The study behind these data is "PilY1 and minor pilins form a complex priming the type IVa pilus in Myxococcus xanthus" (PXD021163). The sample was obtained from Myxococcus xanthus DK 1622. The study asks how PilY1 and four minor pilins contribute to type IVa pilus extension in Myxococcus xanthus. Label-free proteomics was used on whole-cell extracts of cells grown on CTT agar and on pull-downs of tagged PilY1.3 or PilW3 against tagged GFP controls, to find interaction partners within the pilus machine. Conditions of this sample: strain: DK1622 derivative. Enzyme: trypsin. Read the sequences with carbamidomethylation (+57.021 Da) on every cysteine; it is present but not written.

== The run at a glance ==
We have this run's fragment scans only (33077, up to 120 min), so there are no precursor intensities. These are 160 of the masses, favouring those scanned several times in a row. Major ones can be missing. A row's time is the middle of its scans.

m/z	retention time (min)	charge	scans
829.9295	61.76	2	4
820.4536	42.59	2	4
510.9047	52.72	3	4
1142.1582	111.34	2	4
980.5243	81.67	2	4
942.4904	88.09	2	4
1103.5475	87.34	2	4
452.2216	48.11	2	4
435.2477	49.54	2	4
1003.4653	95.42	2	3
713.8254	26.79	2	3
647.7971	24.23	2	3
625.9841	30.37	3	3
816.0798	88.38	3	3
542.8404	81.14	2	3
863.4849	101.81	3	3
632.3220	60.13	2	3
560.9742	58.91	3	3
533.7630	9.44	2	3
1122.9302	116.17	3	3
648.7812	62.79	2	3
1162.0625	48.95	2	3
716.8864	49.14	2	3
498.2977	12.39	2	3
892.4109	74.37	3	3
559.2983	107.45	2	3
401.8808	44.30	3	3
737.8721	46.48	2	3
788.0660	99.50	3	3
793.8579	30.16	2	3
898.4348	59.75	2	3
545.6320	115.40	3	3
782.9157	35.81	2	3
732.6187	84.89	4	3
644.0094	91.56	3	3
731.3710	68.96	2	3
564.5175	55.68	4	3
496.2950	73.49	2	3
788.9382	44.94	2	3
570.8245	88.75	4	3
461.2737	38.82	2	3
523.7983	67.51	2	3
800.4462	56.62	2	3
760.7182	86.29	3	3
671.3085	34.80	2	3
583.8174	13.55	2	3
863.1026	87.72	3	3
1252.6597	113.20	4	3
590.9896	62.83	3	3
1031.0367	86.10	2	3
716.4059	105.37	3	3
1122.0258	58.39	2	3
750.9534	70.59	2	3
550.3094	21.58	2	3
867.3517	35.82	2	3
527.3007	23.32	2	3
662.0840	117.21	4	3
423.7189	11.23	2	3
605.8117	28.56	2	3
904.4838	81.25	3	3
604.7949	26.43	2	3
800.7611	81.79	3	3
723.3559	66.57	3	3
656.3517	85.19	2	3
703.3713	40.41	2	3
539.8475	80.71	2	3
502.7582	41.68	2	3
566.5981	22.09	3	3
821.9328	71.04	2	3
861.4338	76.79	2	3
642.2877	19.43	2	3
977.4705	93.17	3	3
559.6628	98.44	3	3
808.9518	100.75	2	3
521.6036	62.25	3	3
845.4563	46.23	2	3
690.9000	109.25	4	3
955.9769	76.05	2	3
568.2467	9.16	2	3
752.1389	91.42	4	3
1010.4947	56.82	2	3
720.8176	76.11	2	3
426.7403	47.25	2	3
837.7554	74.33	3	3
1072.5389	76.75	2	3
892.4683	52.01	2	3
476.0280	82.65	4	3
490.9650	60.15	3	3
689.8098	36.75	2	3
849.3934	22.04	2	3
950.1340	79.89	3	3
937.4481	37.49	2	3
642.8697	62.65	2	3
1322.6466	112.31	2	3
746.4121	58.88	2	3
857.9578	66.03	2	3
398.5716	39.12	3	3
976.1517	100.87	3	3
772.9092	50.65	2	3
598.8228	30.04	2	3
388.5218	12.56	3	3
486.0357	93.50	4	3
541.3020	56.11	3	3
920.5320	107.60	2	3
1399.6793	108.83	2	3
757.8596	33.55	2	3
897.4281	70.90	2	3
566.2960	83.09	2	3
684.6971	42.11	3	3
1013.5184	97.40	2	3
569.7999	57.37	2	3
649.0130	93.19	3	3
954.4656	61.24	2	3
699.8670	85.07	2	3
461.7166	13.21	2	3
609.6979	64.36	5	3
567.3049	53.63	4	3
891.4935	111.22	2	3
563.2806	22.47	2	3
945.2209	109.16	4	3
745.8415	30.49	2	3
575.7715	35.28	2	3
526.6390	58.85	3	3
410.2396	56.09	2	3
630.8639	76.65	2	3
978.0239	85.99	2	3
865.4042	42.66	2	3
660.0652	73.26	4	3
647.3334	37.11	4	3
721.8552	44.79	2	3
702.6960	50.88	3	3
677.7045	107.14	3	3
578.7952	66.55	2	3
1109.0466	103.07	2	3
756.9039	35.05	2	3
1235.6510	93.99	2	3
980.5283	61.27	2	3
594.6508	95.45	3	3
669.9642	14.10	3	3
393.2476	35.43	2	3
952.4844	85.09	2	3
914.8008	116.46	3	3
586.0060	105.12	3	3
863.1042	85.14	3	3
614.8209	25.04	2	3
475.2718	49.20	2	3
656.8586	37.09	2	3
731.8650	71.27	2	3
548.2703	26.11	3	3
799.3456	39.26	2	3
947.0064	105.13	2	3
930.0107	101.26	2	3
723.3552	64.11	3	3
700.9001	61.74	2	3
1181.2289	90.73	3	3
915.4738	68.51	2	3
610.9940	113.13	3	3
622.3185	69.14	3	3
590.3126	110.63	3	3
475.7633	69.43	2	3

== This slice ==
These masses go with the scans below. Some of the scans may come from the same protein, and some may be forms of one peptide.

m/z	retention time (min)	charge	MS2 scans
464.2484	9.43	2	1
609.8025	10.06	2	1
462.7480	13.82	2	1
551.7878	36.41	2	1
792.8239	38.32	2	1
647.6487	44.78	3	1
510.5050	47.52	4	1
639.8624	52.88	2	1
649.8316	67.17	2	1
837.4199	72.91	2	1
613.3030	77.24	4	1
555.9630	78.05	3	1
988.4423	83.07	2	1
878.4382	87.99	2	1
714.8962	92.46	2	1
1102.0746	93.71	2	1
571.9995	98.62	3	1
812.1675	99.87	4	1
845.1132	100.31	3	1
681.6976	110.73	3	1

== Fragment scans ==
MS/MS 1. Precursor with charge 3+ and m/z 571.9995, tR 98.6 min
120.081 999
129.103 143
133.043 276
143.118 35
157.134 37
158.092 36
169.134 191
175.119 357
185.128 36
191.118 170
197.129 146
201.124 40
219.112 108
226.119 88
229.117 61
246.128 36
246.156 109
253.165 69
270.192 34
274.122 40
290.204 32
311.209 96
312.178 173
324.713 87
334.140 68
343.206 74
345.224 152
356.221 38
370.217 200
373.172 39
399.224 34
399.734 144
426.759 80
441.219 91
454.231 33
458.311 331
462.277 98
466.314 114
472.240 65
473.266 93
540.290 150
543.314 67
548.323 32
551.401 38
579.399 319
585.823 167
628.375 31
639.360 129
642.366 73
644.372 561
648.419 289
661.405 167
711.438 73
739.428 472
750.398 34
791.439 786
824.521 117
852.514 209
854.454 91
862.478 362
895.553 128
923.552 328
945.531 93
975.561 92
Proposed peptide: LRPVLCLAFADLVAR
Conf.: very strong
From: Geranylgeranyl diphosphate synthase (crtE, Q1D3G3)
Matched peaks:
120.081,imm(F)
133.043,imm(C(cam))
157.134,int LA-CO
158.092,y1-NH3
169.134,int PV-CO
175.119,y1
185.128,int LA
191.118,int AF-CO
197.129,int PV
201.124,int DL-CO
219.112,int AF
229.117,int DL
246.128,int LC-CO
246.156,y2
253.165,b2-NH3
270.192,b2
274.122,int LC
290.204,b5++
334.140,int FAD
345.224,y3
370.217,b6++
399.224,int ADLV
426.759,b7++
458.311,y4
462.277,b8++
466.314,b4
551.401,a5
579.399,b5
644.372,y6
711.438,a6
739.428,b6
791.439,y7
824.521,a7
852.514,b7
862.478,y8
895.553,a8
923.552,b8
975.561,y9

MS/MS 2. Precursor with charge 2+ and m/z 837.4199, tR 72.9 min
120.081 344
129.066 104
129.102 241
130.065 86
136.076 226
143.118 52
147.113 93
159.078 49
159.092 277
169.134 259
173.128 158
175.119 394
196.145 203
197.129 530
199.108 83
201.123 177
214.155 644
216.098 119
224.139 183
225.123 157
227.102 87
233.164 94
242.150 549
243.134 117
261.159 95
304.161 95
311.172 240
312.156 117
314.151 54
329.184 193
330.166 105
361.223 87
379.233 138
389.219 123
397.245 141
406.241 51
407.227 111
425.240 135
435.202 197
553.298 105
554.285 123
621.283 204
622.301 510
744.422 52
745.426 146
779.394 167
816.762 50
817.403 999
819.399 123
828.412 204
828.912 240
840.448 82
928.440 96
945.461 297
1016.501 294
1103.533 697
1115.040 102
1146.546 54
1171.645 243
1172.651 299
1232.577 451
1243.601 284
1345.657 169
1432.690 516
Proposed peptide: QLSLESAQPVWMER
Conf.: very strong
From: Glutaminyl-peptide cyclotransferase family protein (MXAN_0936, Q1DDS6)
Matched peaks:
159.078,int SA
159.092,imm(W)
169.134,int PV-CO
173.128,int LS-CO
175.119,y1
197.129,int PV
201.123,int LS
214.155,a2
224.139,b2-H2O
225.123,b2-NH3
242.150,b2
243.134,int LE
304.161,y2
311.172,b3-H2O
312.156,b3-NH3
329.184,b3
330.166,int SLE
425.240,b4-NH3
435.202,y3
553.298,b5-H2O
554.285,b5-NH3
621.283,y4
817.403,y6
828.412,parent-H2O++
828.912,parent-NH3++
928.440,y7-NH3
945.461,y7
1016.501,y8
1103.533,y9
1232.577,y10
1345.657,y11
1432.690,y12

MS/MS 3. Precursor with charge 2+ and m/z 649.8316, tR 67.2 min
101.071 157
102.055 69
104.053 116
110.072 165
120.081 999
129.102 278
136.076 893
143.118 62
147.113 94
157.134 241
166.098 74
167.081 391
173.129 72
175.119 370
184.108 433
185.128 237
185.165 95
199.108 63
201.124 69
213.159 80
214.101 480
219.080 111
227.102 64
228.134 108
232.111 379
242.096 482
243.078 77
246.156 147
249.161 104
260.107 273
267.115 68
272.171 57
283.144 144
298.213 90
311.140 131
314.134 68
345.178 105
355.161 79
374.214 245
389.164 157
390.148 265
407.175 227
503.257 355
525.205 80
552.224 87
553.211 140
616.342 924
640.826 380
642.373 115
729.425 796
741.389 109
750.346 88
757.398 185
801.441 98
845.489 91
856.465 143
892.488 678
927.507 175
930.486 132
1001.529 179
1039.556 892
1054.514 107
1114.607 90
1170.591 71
Proposed peptide: QMFYIIEQAR
Conf.: very strong
From: Acyl-CoA dehydrogenase (MXAN_0422, Q1DF80)
Matched peaks:
101.071,a1
102.055,imm(E)
104.053,imm(M)
120.081,imm(F)
136.076,imm(Y)
175.119,y1
232.111,a2
242.096,b2-H2O
243.078,b2-NH3
246.156,y2
260.107,b2
283.144,int FY-CO
311.140,int FY
374.214,y3
389.164,b3-H2O
390.148,b3-NH3
407.175,b3
503.257,y4
552.224,b4-H2O
553.211,b4-NH3
616.342,y5
640.826,parent-H2O++
729.425,y6
892.488,y7
1039.556,y8
1170.591,y9

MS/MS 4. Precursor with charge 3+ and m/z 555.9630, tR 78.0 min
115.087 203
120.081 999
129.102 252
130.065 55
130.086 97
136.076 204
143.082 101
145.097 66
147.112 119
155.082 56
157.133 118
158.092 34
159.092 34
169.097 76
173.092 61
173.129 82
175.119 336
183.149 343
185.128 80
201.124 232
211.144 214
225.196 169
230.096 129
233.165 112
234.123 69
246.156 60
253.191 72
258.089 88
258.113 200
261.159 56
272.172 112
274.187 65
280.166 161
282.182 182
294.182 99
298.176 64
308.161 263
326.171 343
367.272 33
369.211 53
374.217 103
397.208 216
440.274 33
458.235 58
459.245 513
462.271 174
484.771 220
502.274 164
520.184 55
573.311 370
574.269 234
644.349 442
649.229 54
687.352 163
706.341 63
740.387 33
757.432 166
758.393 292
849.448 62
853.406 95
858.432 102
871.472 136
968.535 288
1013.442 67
Proposed peptide: ATFQLNSFLAAQQAR
Conf.: very strong
From: Geranylgeranyl diphosphate synthase (crtE, Q1D3G3)
Matched peaks:
120.081,imm(F)
145.097,a2
155.082,b2-H2O
158.092,y1-NH3
173.092,b2
175.119,y1
246.156,y2
374.217,y3
502.274,y4
573.311,y5
644.349,y6
757.432,y7

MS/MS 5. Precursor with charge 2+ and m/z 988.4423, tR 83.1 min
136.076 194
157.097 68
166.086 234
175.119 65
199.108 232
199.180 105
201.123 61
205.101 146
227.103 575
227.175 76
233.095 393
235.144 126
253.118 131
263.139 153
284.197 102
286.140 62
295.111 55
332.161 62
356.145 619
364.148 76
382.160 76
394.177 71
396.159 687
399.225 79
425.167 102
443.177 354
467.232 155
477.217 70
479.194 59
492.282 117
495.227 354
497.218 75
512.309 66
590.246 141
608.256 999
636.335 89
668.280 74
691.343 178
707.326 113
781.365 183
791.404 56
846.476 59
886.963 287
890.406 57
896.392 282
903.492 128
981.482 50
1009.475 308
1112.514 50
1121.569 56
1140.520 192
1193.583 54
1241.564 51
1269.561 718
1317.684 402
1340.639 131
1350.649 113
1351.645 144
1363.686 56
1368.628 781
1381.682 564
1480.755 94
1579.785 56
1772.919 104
Proposed peptide: MVEHGNLDLMEVPEESF
Conf.: very strong
From: Acyl-CoA dehydrogenase (MXAN_0422, Q1DF80)
Matched peaks:
166.086,y1
253.118,y2
332.161,a3
356.145,int PEE
364.148,y3-H2O
382.160,y3
443.177,int PEES
497.218,b4
590.246,y5-H2O
608.256,y5
668.280,b6
707.326,y6
781.365,b7
896.392,b8
981.482,a9
1009.475,b9
1140.520,b10
1241.564,a11
1269.561,b11
1340.639,a12
1368.628,b12

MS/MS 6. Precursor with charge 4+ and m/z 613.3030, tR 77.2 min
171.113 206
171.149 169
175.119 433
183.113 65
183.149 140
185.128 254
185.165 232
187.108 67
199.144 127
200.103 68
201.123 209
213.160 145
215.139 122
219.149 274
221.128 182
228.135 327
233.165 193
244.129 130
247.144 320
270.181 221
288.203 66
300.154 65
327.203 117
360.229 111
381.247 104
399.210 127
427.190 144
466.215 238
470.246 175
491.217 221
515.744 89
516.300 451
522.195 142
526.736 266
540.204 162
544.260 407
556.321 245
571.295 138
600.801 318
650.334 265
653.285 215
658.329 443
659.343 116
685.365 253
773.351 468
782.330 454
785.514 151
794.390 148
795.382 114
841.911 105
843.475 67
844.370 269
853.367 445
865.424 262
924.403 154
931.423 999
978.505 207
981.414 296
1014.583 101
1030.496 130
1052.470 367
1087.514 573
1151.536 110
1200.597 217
Proposed peptide: DEHSALEAAGAVVLGVSADSTASHR
Conf.: very strong
From: thioredoxin-dependent peroxiredoxin (MXAN_6624, Q1CXY1)
Matched peaks:
171.113,int AV
171.149,int VV-CO
175.119,y1
185.128,int AL
185.165,int VL-CO
187.108,int VS
199.144,int VV
200.103,int AAG
213.160,int VL
228.135,int GAV
244.129,int GVS
270.181,int AVV
327.203,int GAVV
399.210,y3
427.190,b8++
466.215,y9++
470.246,y4
491.217,b10++
515.744,y10++
522.195,b5-H2O
526.736,b11++
540.204,b5
544.260,y11++
571.295,y5
600.801,y12++
650.334,y13++
653.285,b6
658.329,y6
773.351,y7
782.330,b7
853.367,b8
924.403,b9
931.423,y9
1030.496,y10
1052.470,b11
1087.514,y11
1151.536,b12
1200.597,y12

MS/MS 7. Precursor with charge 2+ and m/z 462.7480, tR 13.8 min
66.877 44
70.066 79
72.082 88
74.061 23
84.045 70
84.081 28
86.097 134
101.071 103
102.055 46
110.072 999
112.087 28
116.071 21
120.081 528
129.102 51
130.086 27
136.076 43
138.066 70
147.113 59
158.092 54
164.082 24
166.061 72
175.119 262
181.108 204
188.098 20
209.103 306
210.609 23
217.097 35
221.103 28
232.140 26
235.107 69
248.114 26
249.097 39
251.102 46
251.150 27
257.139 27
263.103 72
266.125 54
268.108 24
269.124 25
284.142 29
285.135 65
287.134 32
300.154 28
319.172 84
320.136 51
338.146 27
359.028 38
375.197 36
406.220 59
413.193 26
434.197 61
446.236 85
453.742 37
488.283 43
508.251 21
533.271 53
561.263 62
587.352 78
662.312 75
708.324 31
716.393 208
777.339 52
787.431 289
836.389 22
Proposed peptide: HAEVALER
Conf.: very strong
From: Acyl-CoA dehydrogenase (MXAN_0422, Q1DF80)
Matched peaks:
72.082,imm(V)
84.045,imm(E-H2O)
86.097,imm(L/I)
102.055,imm(E)
110.072,imm(H)
112.087,imm(R-NH3)
158.092,y1-NH3
175.119,y1
181.108,a2
209.103,b2
287.134,y2-NH3
300.154,int AEV
320.136,b3-H2O
338.146,b3
453.742,parent-H2O++
488.283,y4
508.251,b5
587.352,y5
716.393,y6
787.431,y7
Looks chimeric with: FDEVDSGR [z=2] - y2 232.140, b2 263.103, y3 319.172, y4 434.197, y5 533.271, y6 662.312, y7 777.339

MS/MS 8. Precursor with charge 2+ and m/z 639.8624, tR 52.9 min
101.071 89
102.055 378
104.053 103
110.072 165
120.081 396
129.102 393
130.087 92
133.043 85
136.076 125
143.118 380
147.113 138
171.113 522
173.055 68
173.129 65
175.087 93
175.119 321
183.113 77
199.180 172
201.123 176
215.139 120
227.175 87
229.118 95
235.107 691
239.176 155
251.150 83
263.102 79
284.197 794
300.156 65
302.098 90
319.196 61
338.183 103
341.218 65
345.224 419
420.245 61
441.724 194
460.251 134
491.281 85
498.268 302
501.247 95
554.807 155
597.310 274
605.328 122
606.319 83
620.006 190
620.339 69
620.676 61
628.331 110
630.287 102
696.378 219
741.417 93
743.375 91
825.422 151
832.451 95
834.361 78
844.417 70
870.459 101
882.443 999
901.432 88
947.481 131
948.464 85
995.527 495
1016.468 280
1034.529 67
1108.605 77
Proposed peptide: GLLLGEVHDGIR
Conf.: very strong
From: Acyl-CoA dehydrogenase (MXAN_0422, Q1DF80)
Matched peaks:
102.055,imm(E)
110.072,imm(H)
143.118,a2
171.113,b2
173.055,int DG
175.119,y1
199.180,int LL-CO
201.123,int EV-CO
227.175,int LL
229.118,int EV
284.197,b3
300.156,int LGE
345.224,y3
441.724,y8++
460.251,y4
498.268,y9++
554.807,y10++
597.310,y5
696.378,y6
825.422,y7
882.443,y8
995.527,y9
1108.605,y10

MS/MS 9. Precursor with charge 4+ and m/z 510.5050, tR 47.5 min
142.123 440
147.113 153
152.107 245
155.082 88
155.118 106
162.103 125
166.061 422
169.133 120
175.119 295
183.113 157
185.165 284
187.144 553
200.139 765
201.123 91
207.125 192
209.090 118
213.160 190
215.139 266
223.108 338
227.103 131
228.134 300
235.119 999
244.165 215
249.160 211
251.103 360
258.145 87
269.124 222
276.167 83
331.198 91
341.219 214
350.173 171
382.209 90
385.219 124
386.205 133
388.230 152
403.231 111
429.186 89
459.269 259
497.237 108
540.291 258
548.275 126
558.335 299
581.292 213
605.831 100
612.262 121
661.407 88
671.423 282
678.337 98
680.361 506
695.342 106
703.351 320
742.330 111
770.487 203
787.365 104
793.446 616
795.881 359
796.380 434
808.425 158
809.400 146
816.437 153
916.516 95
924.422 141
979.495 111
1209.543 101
Proposed peptide: LTPHPGNLDDYLYHQQK
Conf.: very strong
From: Probable ATP-binding protein YbiT (MXAN_3339, Q1D735)
Matched peaks:
147.113,y1
187.144,a2
215.139,b2
235.119,y5+++
258.145,y2-NH3
269.124,int PGN
382.209,int PGNL
385.219,y3-H2O
386.205,y3-NH3
403.231,y3
429.186,int YHQ
497.237,int PGNLD
540.291,y4
612.262,int PGNLDD
703.351,y5
787.365,y13-NH3++
795.881,y13++
796.380,y13++ M+1
816.437,y6
979.495,y7
1209.543,y9

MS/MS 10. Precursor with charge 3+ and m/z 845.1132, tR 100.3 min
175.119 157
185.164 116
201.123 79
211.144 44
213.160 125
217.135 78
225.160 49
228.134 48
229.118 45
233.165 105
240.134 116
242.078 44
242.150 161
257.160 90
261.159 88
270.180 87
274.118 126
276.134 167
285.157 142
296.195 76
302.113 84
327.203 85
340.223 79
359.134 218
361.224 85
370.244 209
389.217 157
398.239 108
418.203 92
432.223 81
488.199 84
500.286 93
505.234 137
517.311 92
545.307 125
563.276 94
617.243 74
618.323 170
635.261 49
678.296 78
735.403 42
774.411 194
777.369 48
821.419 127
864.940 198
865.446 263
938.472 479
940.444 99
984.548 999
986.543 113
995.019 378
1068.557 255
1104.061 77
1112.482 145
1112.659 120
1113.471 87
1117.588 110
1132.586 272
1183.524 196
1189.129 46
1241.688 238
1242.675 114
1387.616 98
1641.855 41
Proposed peptide: GVLGAFLFSGDEVEKPIGVLSGGER
Conf.: very strong
From: Probable ATP-binding protein YbiT (MXAN_3339, Q1D735)
Matched peaks:
175.119,y1
185.164,int VL-CO
201.123,int LS
211.144,int PI
213.160,int VL
229.118,int EV
233.165,int FL-CO
242.150,int LGA
261.159,int FL
270.180,b3
276.134,int GAF
327.203,b4
370.244,a5
389.217,int LGAF
398.239,b5
418.203,y4
505.234,y5
517.311,a6
545.307,b6
618.323,y6
735.403,y14++
774.411,y8
821.419,y16++
864.940,y17++
865.446,y17++ M+1
938.472,y18++
984.548,y10
995.019,y19++
1068.557,y20++
1104.061,y21++
1112.659,y11
1132.586,y22++
1189.129,y23++
1241.688,y12
1641.855,y16

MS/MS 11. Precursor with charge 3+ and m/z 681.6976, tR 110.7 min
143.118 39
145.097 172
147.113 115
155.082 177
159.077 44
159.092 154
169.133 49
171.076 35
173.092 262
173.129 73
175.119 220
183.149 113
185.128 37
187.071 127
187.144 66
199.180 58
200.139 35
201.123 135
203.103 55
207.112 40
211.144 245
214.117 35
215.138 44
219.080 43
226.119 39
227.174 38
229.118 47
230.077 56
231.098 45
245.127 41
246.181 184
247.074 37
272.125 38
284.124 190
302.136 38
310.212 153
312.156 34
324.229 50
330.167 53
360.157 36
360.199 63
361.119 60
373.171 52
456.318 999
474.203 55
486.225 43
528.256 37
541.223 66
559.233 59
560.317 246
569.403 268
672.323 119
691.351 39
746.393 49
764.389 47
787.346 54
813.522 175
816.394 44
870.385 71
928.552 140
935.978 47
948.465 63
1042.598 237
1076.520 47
Proposed peptide: ATEAGELDTLNDMLLPLVK
Conf.: very strong
From: Acyl-CoA dehydrogenase (MXAN_0422, Q1DF80)
Matched peaks:
145.097,a2
147.113,y1
155.082,b2-H2O
159.077,int GE-CO
173.092,b2
183.149,int LP-CO
187.071,int GE
187.144,int TL-CO
199.180,int LL-CO
201.123,int LD-CO
203.103,int TE-CO
211.144,int LP
215.138,int TL
219.080,int DM-CO
227.174,int LL
229.118,int LD
230.077,int ND
231.098,int TE
246.181,y2
247.074,int DM
284.124,b3-H2O
302.136,b3
310.212,int PLV
312.156,int LDT-H2O
324.229,int LLP
330.167,int LDT
360.157,int DML
361.119,int NDM
373.171,b4
456.318,y4
474.203,int LNDM
541.223,b6-H2O
559.233,b6
569.403,y5
672.323,b7
787.346,b8
813.522,y7
870.385,b9-H2O
928.552,y8
1042.598,y9

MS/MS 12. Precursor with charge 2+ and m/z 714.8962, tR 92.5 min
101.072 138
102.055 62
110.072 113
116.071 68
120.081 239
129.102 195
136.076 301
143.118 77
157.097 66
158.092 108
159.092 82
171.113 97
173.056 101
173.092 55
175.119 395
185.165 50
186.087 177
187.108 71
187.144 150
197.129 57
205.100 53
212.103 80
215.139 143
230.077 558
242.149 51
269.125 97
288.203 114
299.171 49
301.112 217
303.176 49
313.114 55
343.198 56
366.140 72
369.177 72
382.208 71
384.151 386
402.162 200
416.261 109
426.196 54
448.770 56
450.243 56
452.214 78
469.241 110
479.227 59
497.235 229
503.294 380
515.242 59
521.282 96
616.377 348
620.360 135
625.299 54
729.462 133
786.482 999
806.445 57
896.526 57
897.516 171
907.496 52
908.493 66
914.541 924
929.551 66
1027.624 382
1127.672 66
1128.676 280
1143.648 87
Proposed peptide: DGGATLQGLLSQIR
Conf.: very strong
From: Acyl-CoA dehydrogenase (MXAN_0422, Q1DF80)
Matched peaks:
101.072,imm(Q)
143.118,int GL-CO
158.092,y1-NH3
171.113,int GL
173.056,b2
173.092,int AT
175.119,y1
186.087,int QG
187.144,int TL-CO
197.129,int TL-H2O
215.139,int TL
230.077,b3
242.149,int LQ
288.203,y2
299.171,int LQG
301.112,b4
343.198,int TLQ
384.151,b5-H2O
402.162,b5
416.261,y3
448.770,y8-H2O++
497.235,b6-H2O
503.294,y4
515.242,b6
616.377,y5
620.360,y12-NH3++
625.299,b7-H2O
729.462,y6
786.482,y7
896.526,y8-H2O
897.516,y8-NH3
914.541,y8
1027.624,y9
1128.676,y10

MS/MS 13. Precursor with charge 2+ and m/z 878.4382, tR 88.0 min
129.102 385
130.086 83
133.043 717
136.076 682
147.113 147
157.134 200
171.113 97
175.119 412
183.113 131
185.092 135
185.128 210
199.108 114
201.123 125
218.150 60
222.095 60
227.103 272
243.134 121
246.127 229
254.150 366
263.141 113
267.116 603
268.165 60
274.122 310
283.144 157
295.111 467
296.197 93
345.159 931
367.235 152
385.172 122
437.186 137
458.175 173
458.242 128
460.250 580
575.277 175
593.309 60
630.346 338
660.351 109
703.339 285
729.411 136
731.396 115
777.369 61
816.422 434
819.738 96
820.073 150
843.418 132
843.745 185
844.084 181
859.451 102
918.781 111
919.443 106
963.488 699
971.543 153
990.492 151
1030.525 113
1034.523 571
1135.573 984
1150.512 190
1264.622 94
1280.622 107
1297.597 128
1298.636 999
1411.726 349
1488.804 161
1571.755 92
Proposed peptide: ALCLYTAFIQDGVER
Conf.: very strong
From: Acyl-CoA dehydrogenase (MXAN_0422, Q1DF80)
Matched peaks:
133.043,imm(C(cam))
136.076,imm(Y)
157.134,a2
175.119,y1
185.128,b2
246.127,int LC-CO
274.122,int LC
345.159,b3
437.186,int CLY
458.242,b4
460.250,y4
575.277,y5
703.339,y6
777.369,y13-H2O++
816.422,y7
963.488,y8
1034.523,y9
1135.573,y10
1280.622,y11-H2O
1298.636,y11
1411.726,y12
1571.755,y13

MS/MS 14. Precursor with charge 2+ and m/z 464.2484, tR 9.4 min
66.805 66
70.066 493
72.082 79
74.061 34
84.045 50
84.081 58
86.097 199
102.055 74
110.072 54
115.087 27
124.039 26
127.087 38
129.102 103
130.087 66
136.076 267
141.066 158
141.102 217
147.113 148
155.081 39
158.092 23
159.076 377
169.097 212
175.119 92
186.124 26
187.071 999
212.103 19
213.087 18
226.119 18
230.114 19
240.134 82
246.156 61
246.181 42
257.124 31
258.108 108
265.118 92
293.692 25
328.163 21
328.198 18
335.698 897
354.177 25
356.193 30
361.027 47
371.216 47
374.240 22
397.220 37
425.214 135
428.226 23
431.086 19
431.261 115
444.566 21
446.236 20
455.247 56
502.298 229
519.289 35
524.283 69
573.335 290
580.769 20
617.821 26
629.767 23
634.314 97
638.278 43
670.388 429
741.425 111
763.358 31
Proposed peptide: GEAPAAGGAVK
Conf.: very strong
From: thioredoxin-dependent peroxiredoxin (MXAN_6624, Q1CXY1)
Matched peaks:
70.066,imm(P)
72.082,imm(V)
84.045,imm(E-H2O)
84.081,imm(K-NH3)
102.055,imm(E)
129.102,y1-H2O
130.087,y1-NH3
141.102,int AP-CO
147.113,y1
159.076,a2
169.097,int AP
187.071,b2
230.114,a3
240.134,int APA
246.181,y2
257.124,int AAGG
258.108,b3
335.698,y8++
354.177,int PAAGG
371.216,y9++
374.240,y4
425.214,int PAAGGA
431.261,y5
455.247,parent-H2O++
502.298,y6
573.335,y7
670.388,y8
741.425,y9

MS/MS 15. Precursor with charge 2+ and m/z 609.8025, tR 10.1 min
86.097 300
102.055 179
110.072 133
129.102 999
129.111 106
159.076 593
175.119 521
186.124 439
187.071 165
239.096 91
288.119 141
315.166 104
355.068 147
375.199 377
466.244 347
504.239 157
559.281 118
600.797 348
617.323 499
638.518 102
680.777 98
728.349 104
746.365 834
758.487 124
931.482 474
Proposed peptide: TGEGKELEAER
Conf.: very strong
From: Acyl-CoA dehydrogenase (MXAN_0422, Q1DF80)
Matched peaks:
86.097,imm(L/I)
102.055,imm(E)
159.076,b2
175.119,y1
186.124,int GK
187.071,int GE
288.119,b3
315.166,int EGK
375.199,y3
466.244,y8++
504.239,y4
559.281,y10++
600.797,parent-H2O++
617.323,y5
728.349,y6-H2O
746.365,y6
931.482,y8

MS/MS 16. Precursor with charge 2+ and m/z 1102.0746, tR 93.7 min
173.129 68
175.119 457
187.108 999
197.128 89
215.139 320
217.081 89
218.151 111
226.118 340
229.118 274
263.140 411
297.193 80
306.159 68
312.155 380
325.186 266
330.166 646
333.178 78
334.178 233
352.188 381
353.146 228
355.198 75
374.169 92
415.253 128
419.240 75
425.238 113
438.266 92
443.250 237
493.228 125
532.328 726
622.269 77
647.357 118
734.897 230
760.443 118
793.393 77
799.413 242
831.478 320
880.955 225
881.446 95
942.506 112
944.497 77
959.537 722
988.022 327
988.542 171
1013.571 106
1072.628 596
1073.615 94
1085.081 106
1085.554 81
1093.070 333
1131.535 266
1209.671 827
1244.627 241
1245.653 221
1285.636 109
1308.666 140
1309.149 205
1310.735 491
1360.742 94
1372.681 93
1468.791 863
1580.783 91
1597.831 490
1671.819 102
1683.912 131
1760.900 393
Proposed peptide: IDTLYEGTTHIQALDLLMR
Conf.: very strong
From: Acyl-CoA dehydrogenase (MXAN_0422, Q1DF80)
Matched peaks:
175.119,y1
197.128,int TL-H2O
215.139,int TL
217.081,int DT
229.118,b2
306.159,y2
312.155,b3-H2O
330.166,b3
415.253,a4
419.240,y3
425.238,b4-H2O
443.250,b4
493.228,int DTLY
532.328,y4
647.357,y5
734.897,y13++
760.443,y6
799.413,y14++
831.478,y7
880.955,y15++
942.506,y8-NH3
959.537,y8
988.022,y17++
1072.628,y9
1093.070,parent-H2O++
1131.535,b10
1209.671,y10
1244.627,b11
1310.735,y11
1372.681,b12
1468.791,y13
1580.783,y14-NH3
1597.831,y14
1671.819,b15
1760.900,y15

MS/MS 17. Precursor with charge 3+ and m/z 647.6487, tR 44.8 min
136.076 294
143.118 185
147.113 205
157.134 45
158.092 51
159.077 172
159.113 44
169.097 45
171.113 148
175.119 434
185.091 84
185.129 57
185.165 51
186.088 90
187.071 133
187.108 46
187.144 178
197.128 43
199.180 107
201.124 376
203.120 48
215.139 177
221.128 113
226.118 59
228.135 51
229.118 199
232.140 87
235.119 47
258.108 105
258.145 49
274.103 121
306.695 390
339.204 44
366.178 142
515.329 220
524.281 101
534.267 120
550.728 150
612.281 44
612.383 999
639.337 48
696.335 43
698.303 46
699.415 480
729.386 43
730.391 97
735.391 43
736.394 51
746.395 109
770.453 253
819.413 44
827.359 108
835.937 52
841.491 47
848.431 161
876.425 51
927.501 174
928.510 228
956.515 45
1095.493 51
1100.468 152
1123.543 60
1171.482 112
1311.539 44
Proposed peptide: MMQHGLESADAASPGALVR
Conf.: very strong
From: Peptidase, M50A (S2P protease) subfamily (MXAN_2567, Q1D987)
Matched peaks:
143.118,int GL-CO
157.134,int AL-CO
158.092,y1-NH3
159.077,int SA
171.113,int GL
175.119,y1
185.091,int SP
185.129,int AL
187.071,int AD
226.118,int PGA
258.108,int ADA
274.103,int SAD
306.695,y6++
339.204,int PGAL
515.329,y5
550.728,b10++
612.383,y6
699.415,y7
770.453,y8
827.359,b7
841.491,y9
956.515,y10
1171.482,b11
1311.539,b13-H2O

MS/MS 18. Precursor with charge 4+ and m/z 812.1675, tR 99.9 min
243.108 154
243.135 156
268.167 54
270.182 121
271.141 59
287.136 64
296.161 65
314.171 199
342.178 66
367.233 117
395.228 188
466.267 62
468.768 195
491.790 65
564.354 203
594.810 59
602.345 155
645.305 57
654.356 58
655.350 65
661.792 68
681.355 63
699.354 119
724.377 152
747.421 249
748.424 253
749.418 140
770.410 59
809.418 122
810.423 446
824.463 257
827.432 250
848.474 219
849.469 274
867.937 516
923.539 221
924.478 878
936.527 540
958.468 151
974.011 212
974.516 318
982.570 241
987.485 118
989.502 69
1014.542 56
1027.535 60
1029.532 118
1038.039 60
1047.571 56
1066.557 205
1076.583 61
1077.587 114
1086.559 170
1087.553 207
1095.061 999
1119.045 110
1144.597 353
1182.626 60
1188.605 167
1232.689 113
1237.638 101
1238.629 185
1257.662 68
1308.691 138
Proposed peptide: ELAVASGAAGMVGGQVLDTAEDRPSALDYLIR
Conf.: very strong
From: Geranylgeranyl diphosphate synthase (crtE, Q1D3G3)
Matched peaks:
243.108,int GGQ
243.135,b2
287.136,int ASGA
296.161,b3-H2O
314.171,b3
342.178,int VGGQ
395.228,b4-H2O
466.267,b5-H2O
564.354,y4
602.345,y10++
681.355,b8-H2O
724.377,y12++
770.410,b9
809.418,b10-H2O
810.423,y14++
827.432,b10
867.937,y15++
924.478,y16++
958.468,b11
974.011,y17++
974.516,y17++ M+1
1029.532,y18-NH3++
1038.039,y18++
1047.571,y9
1066.557,y19++
1086.559,y20-NH3++
1095.061,y20++
1144.597,y21++
1238.629,y23++

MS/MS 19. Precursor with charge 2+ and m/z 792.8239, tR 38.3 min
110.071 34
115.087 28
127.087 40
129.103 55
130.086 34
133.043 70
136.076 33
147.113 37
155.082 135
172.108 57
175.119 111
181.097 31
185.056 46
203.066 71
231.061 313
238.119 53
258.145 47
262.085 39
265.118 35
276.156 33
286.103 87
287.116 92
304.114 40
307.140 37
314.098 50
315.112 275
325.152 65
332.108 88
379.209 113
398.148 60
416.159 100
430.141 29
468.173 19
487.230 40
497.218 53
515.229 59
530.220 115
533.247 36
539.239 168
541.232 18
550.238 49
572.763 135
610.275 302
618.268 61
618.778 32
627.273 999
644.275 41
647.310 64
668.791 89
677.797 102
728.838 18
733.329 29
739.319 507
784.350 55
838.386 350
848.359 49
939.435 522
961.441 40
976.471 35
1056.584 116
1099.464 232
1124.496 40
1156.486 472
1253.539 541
Proposed peptide: DDTPGCTVEACGFR
Conf.: very strong
From: thioredoxin-dependent peroxiredoxin (MXAN_6624, Q1CXY1)
Matched peaks:
127.087,int PG-CO
133.043,imm(C(cam))
155.082,int PG
175.119,y1
203.066,a2
231.061,b2
262.085,int CT
304.114,a3
314.098,b3-H2O
315.112,int PGC
332.108,b3
379.209,y3
416.159,int TPGC
468.173,b5-H2O
515.229,int PGCTV
539.239,y4
541.232,y9-H2O++
550.238,y9++
610.275,y5
618.268,y11-H2O++
627.273,y11++
644.275,int PGCTVE
668.791,y12-H2O++
677.797,y12++
739.319,y6
838.386,y7
939.435,y8
1099.464,y9
1156.486,y10
1253.539,y11

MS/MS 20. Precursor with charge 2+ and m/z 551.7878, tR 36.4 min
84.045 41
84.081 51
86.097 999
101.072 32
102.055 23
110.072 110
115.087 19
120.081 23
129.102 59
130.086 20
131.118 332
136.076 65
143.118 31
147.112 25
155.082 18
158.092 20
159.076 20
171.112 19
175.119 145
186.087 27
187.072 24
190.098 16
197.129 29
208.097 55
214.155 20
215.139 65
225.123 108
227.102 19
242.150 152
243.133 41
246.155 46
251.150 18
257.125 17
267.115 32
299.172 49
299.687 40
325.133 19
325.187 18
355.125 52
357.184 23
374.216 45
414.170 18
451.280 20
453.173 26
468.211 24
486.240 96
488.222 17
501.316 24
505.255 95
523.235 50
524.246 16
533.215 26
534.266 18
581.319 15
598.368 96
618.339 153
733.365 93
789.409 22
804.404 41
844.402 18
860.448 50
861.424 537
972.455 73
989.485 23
Proposed peptide: LQGADLMQAR
Conf.: very strong
From: Acyl-CoA dehydrogenase (MXAN_0422, Q1DF80)
Matched peaks:
84.045,imm(Q-NH3)
86.097,imm(L/I)
101.072,imm(Q)
158.092,y1-NH3
159.076,int AD-CO
175.119,y1
186.087,int QG
187.072,int AD
214.155,a2
225.123,b2-NH3
242.150,b2
246.155,y2
257.125,int QGA
299.172,b3
374.216,y3
468.211,b5-NH3
486.240,y9-H2O++
505.255,y4
618.339,y5
733.365,y6
804.404,y7
844.402,y8-NH3
861.424,y8
972.455,y9-NH3
989.485,y9

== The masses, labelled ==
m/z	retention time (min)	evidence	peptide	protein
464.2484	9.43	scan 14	GEAPAAGGAVK	thioredoxin-dependent peroxiredoxin (Q1CXY1)
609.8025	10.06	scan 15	TGEGKELEAER	Acyl-CoA dehydrogenase (Q1DF80)
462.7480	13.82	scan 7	HAEVALER	Acyl-CoA dehydrogenase (Q1DF80)
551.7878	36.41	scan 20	LQGADLMQAR	Acyl-CoA dehydrogenase (Q1DF80)
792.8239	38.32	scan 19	DDTPGCTVEACGFR	thioredoxin-dependent peroxiredoxin (Q1CXY1)
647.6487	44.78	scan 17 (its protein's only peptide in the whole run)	MMQHGLESADAASPGALVR	Peptidase, M50A (S2P protease) subfamily (Q1D987) (rests on one peptide)
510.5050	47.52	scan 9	LTPHPGNLDDYLYHQQK	Probable ATP-binding protein YbiT (Q1D735)
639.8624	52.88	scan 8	GLLLGEVHDGIR	Acyl-CoA dehydrogenase (Q1DF80)
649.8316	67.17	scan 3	QMFYIIEQAR	Acyl-CoA dehydrogenase (Q1DF80)
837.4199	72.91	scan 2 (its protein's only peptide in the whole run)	QLSLESAQPVWMER	Glutaminyl-peptide cyclotransferase family protein (Q1DDS6) (rests on one peptide)
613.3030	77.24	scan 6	DEHSALEAAGAVVLGVSADSTASHR	thioredoxin-dependent peroxiredoxin (Q1CXY1)
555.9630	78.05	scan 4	ATFQLNSFLAAQQAR	crtE
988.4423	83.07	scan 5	MVEHGNLDLMEVPEESF	Acyl-CoA dehydrogenase (Q1DF80)
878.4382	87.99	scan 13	ALCLYTAFIQDGVER	Acyl-CoA dehydrogenase (Q1DF80)
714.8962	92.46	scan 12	DGGATLQGLLSQIR	Acyl-CoA dehydrogenase (Q1DF80)
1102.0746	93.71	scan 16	IDTLYEGTTHIQALDLLMR	Acyl-CoA dehydrogenase (Q1DF80)
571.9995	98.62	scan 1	LRPVLCLAFADLVAR	crtE
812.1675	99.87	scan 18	ELAVASGAAGMVGGQVLDTAEDRPSALDYLIR	crtE
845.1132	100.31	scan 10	GVLGAFLFSGDEVEKPIGVLSGGER	Probable ATP-binding protein YbiT (Q1D735)
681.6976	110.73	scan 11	ATEAGELDTLNDMLLPLVK	Acyl-CoA dehydrogenase (Q1DF80)

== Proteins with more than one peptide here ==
- Scans 1, 4 and 18: 3 peptides of Geranylgeranyl diphosphate synthase (crtE, Q1D3G3). These scans cover residues 2-16, 52-66 and 147-178 of its 297 residues.
- Scans 3, 5, 7, 8, 11, 12, 13, 15, 16 and 20: 10 peptides of Acyl-CoA dehydrogenase (MXAN_0422, Q1DF80). These scans cover residues 280-301, 327-336, 367-381, 387-405, 443-461, 466-479, 485-495, 546-553 and 588-604 of its 604 residues.
- Scans 6, 14 and 19: 3 peptides of thioredoxin-dependent peroxiredoxin (MXAN_6624, Q1CXY1). These scans cover residues 41-79 and 154-164 of its 274 residues.
- Scans 9 and 10: 2 peptides of Probable ATP-binding protein YbiT (MXAN_3339, Q1D735). These scans cover residues 426-450 and 519-535 of its 657 residues.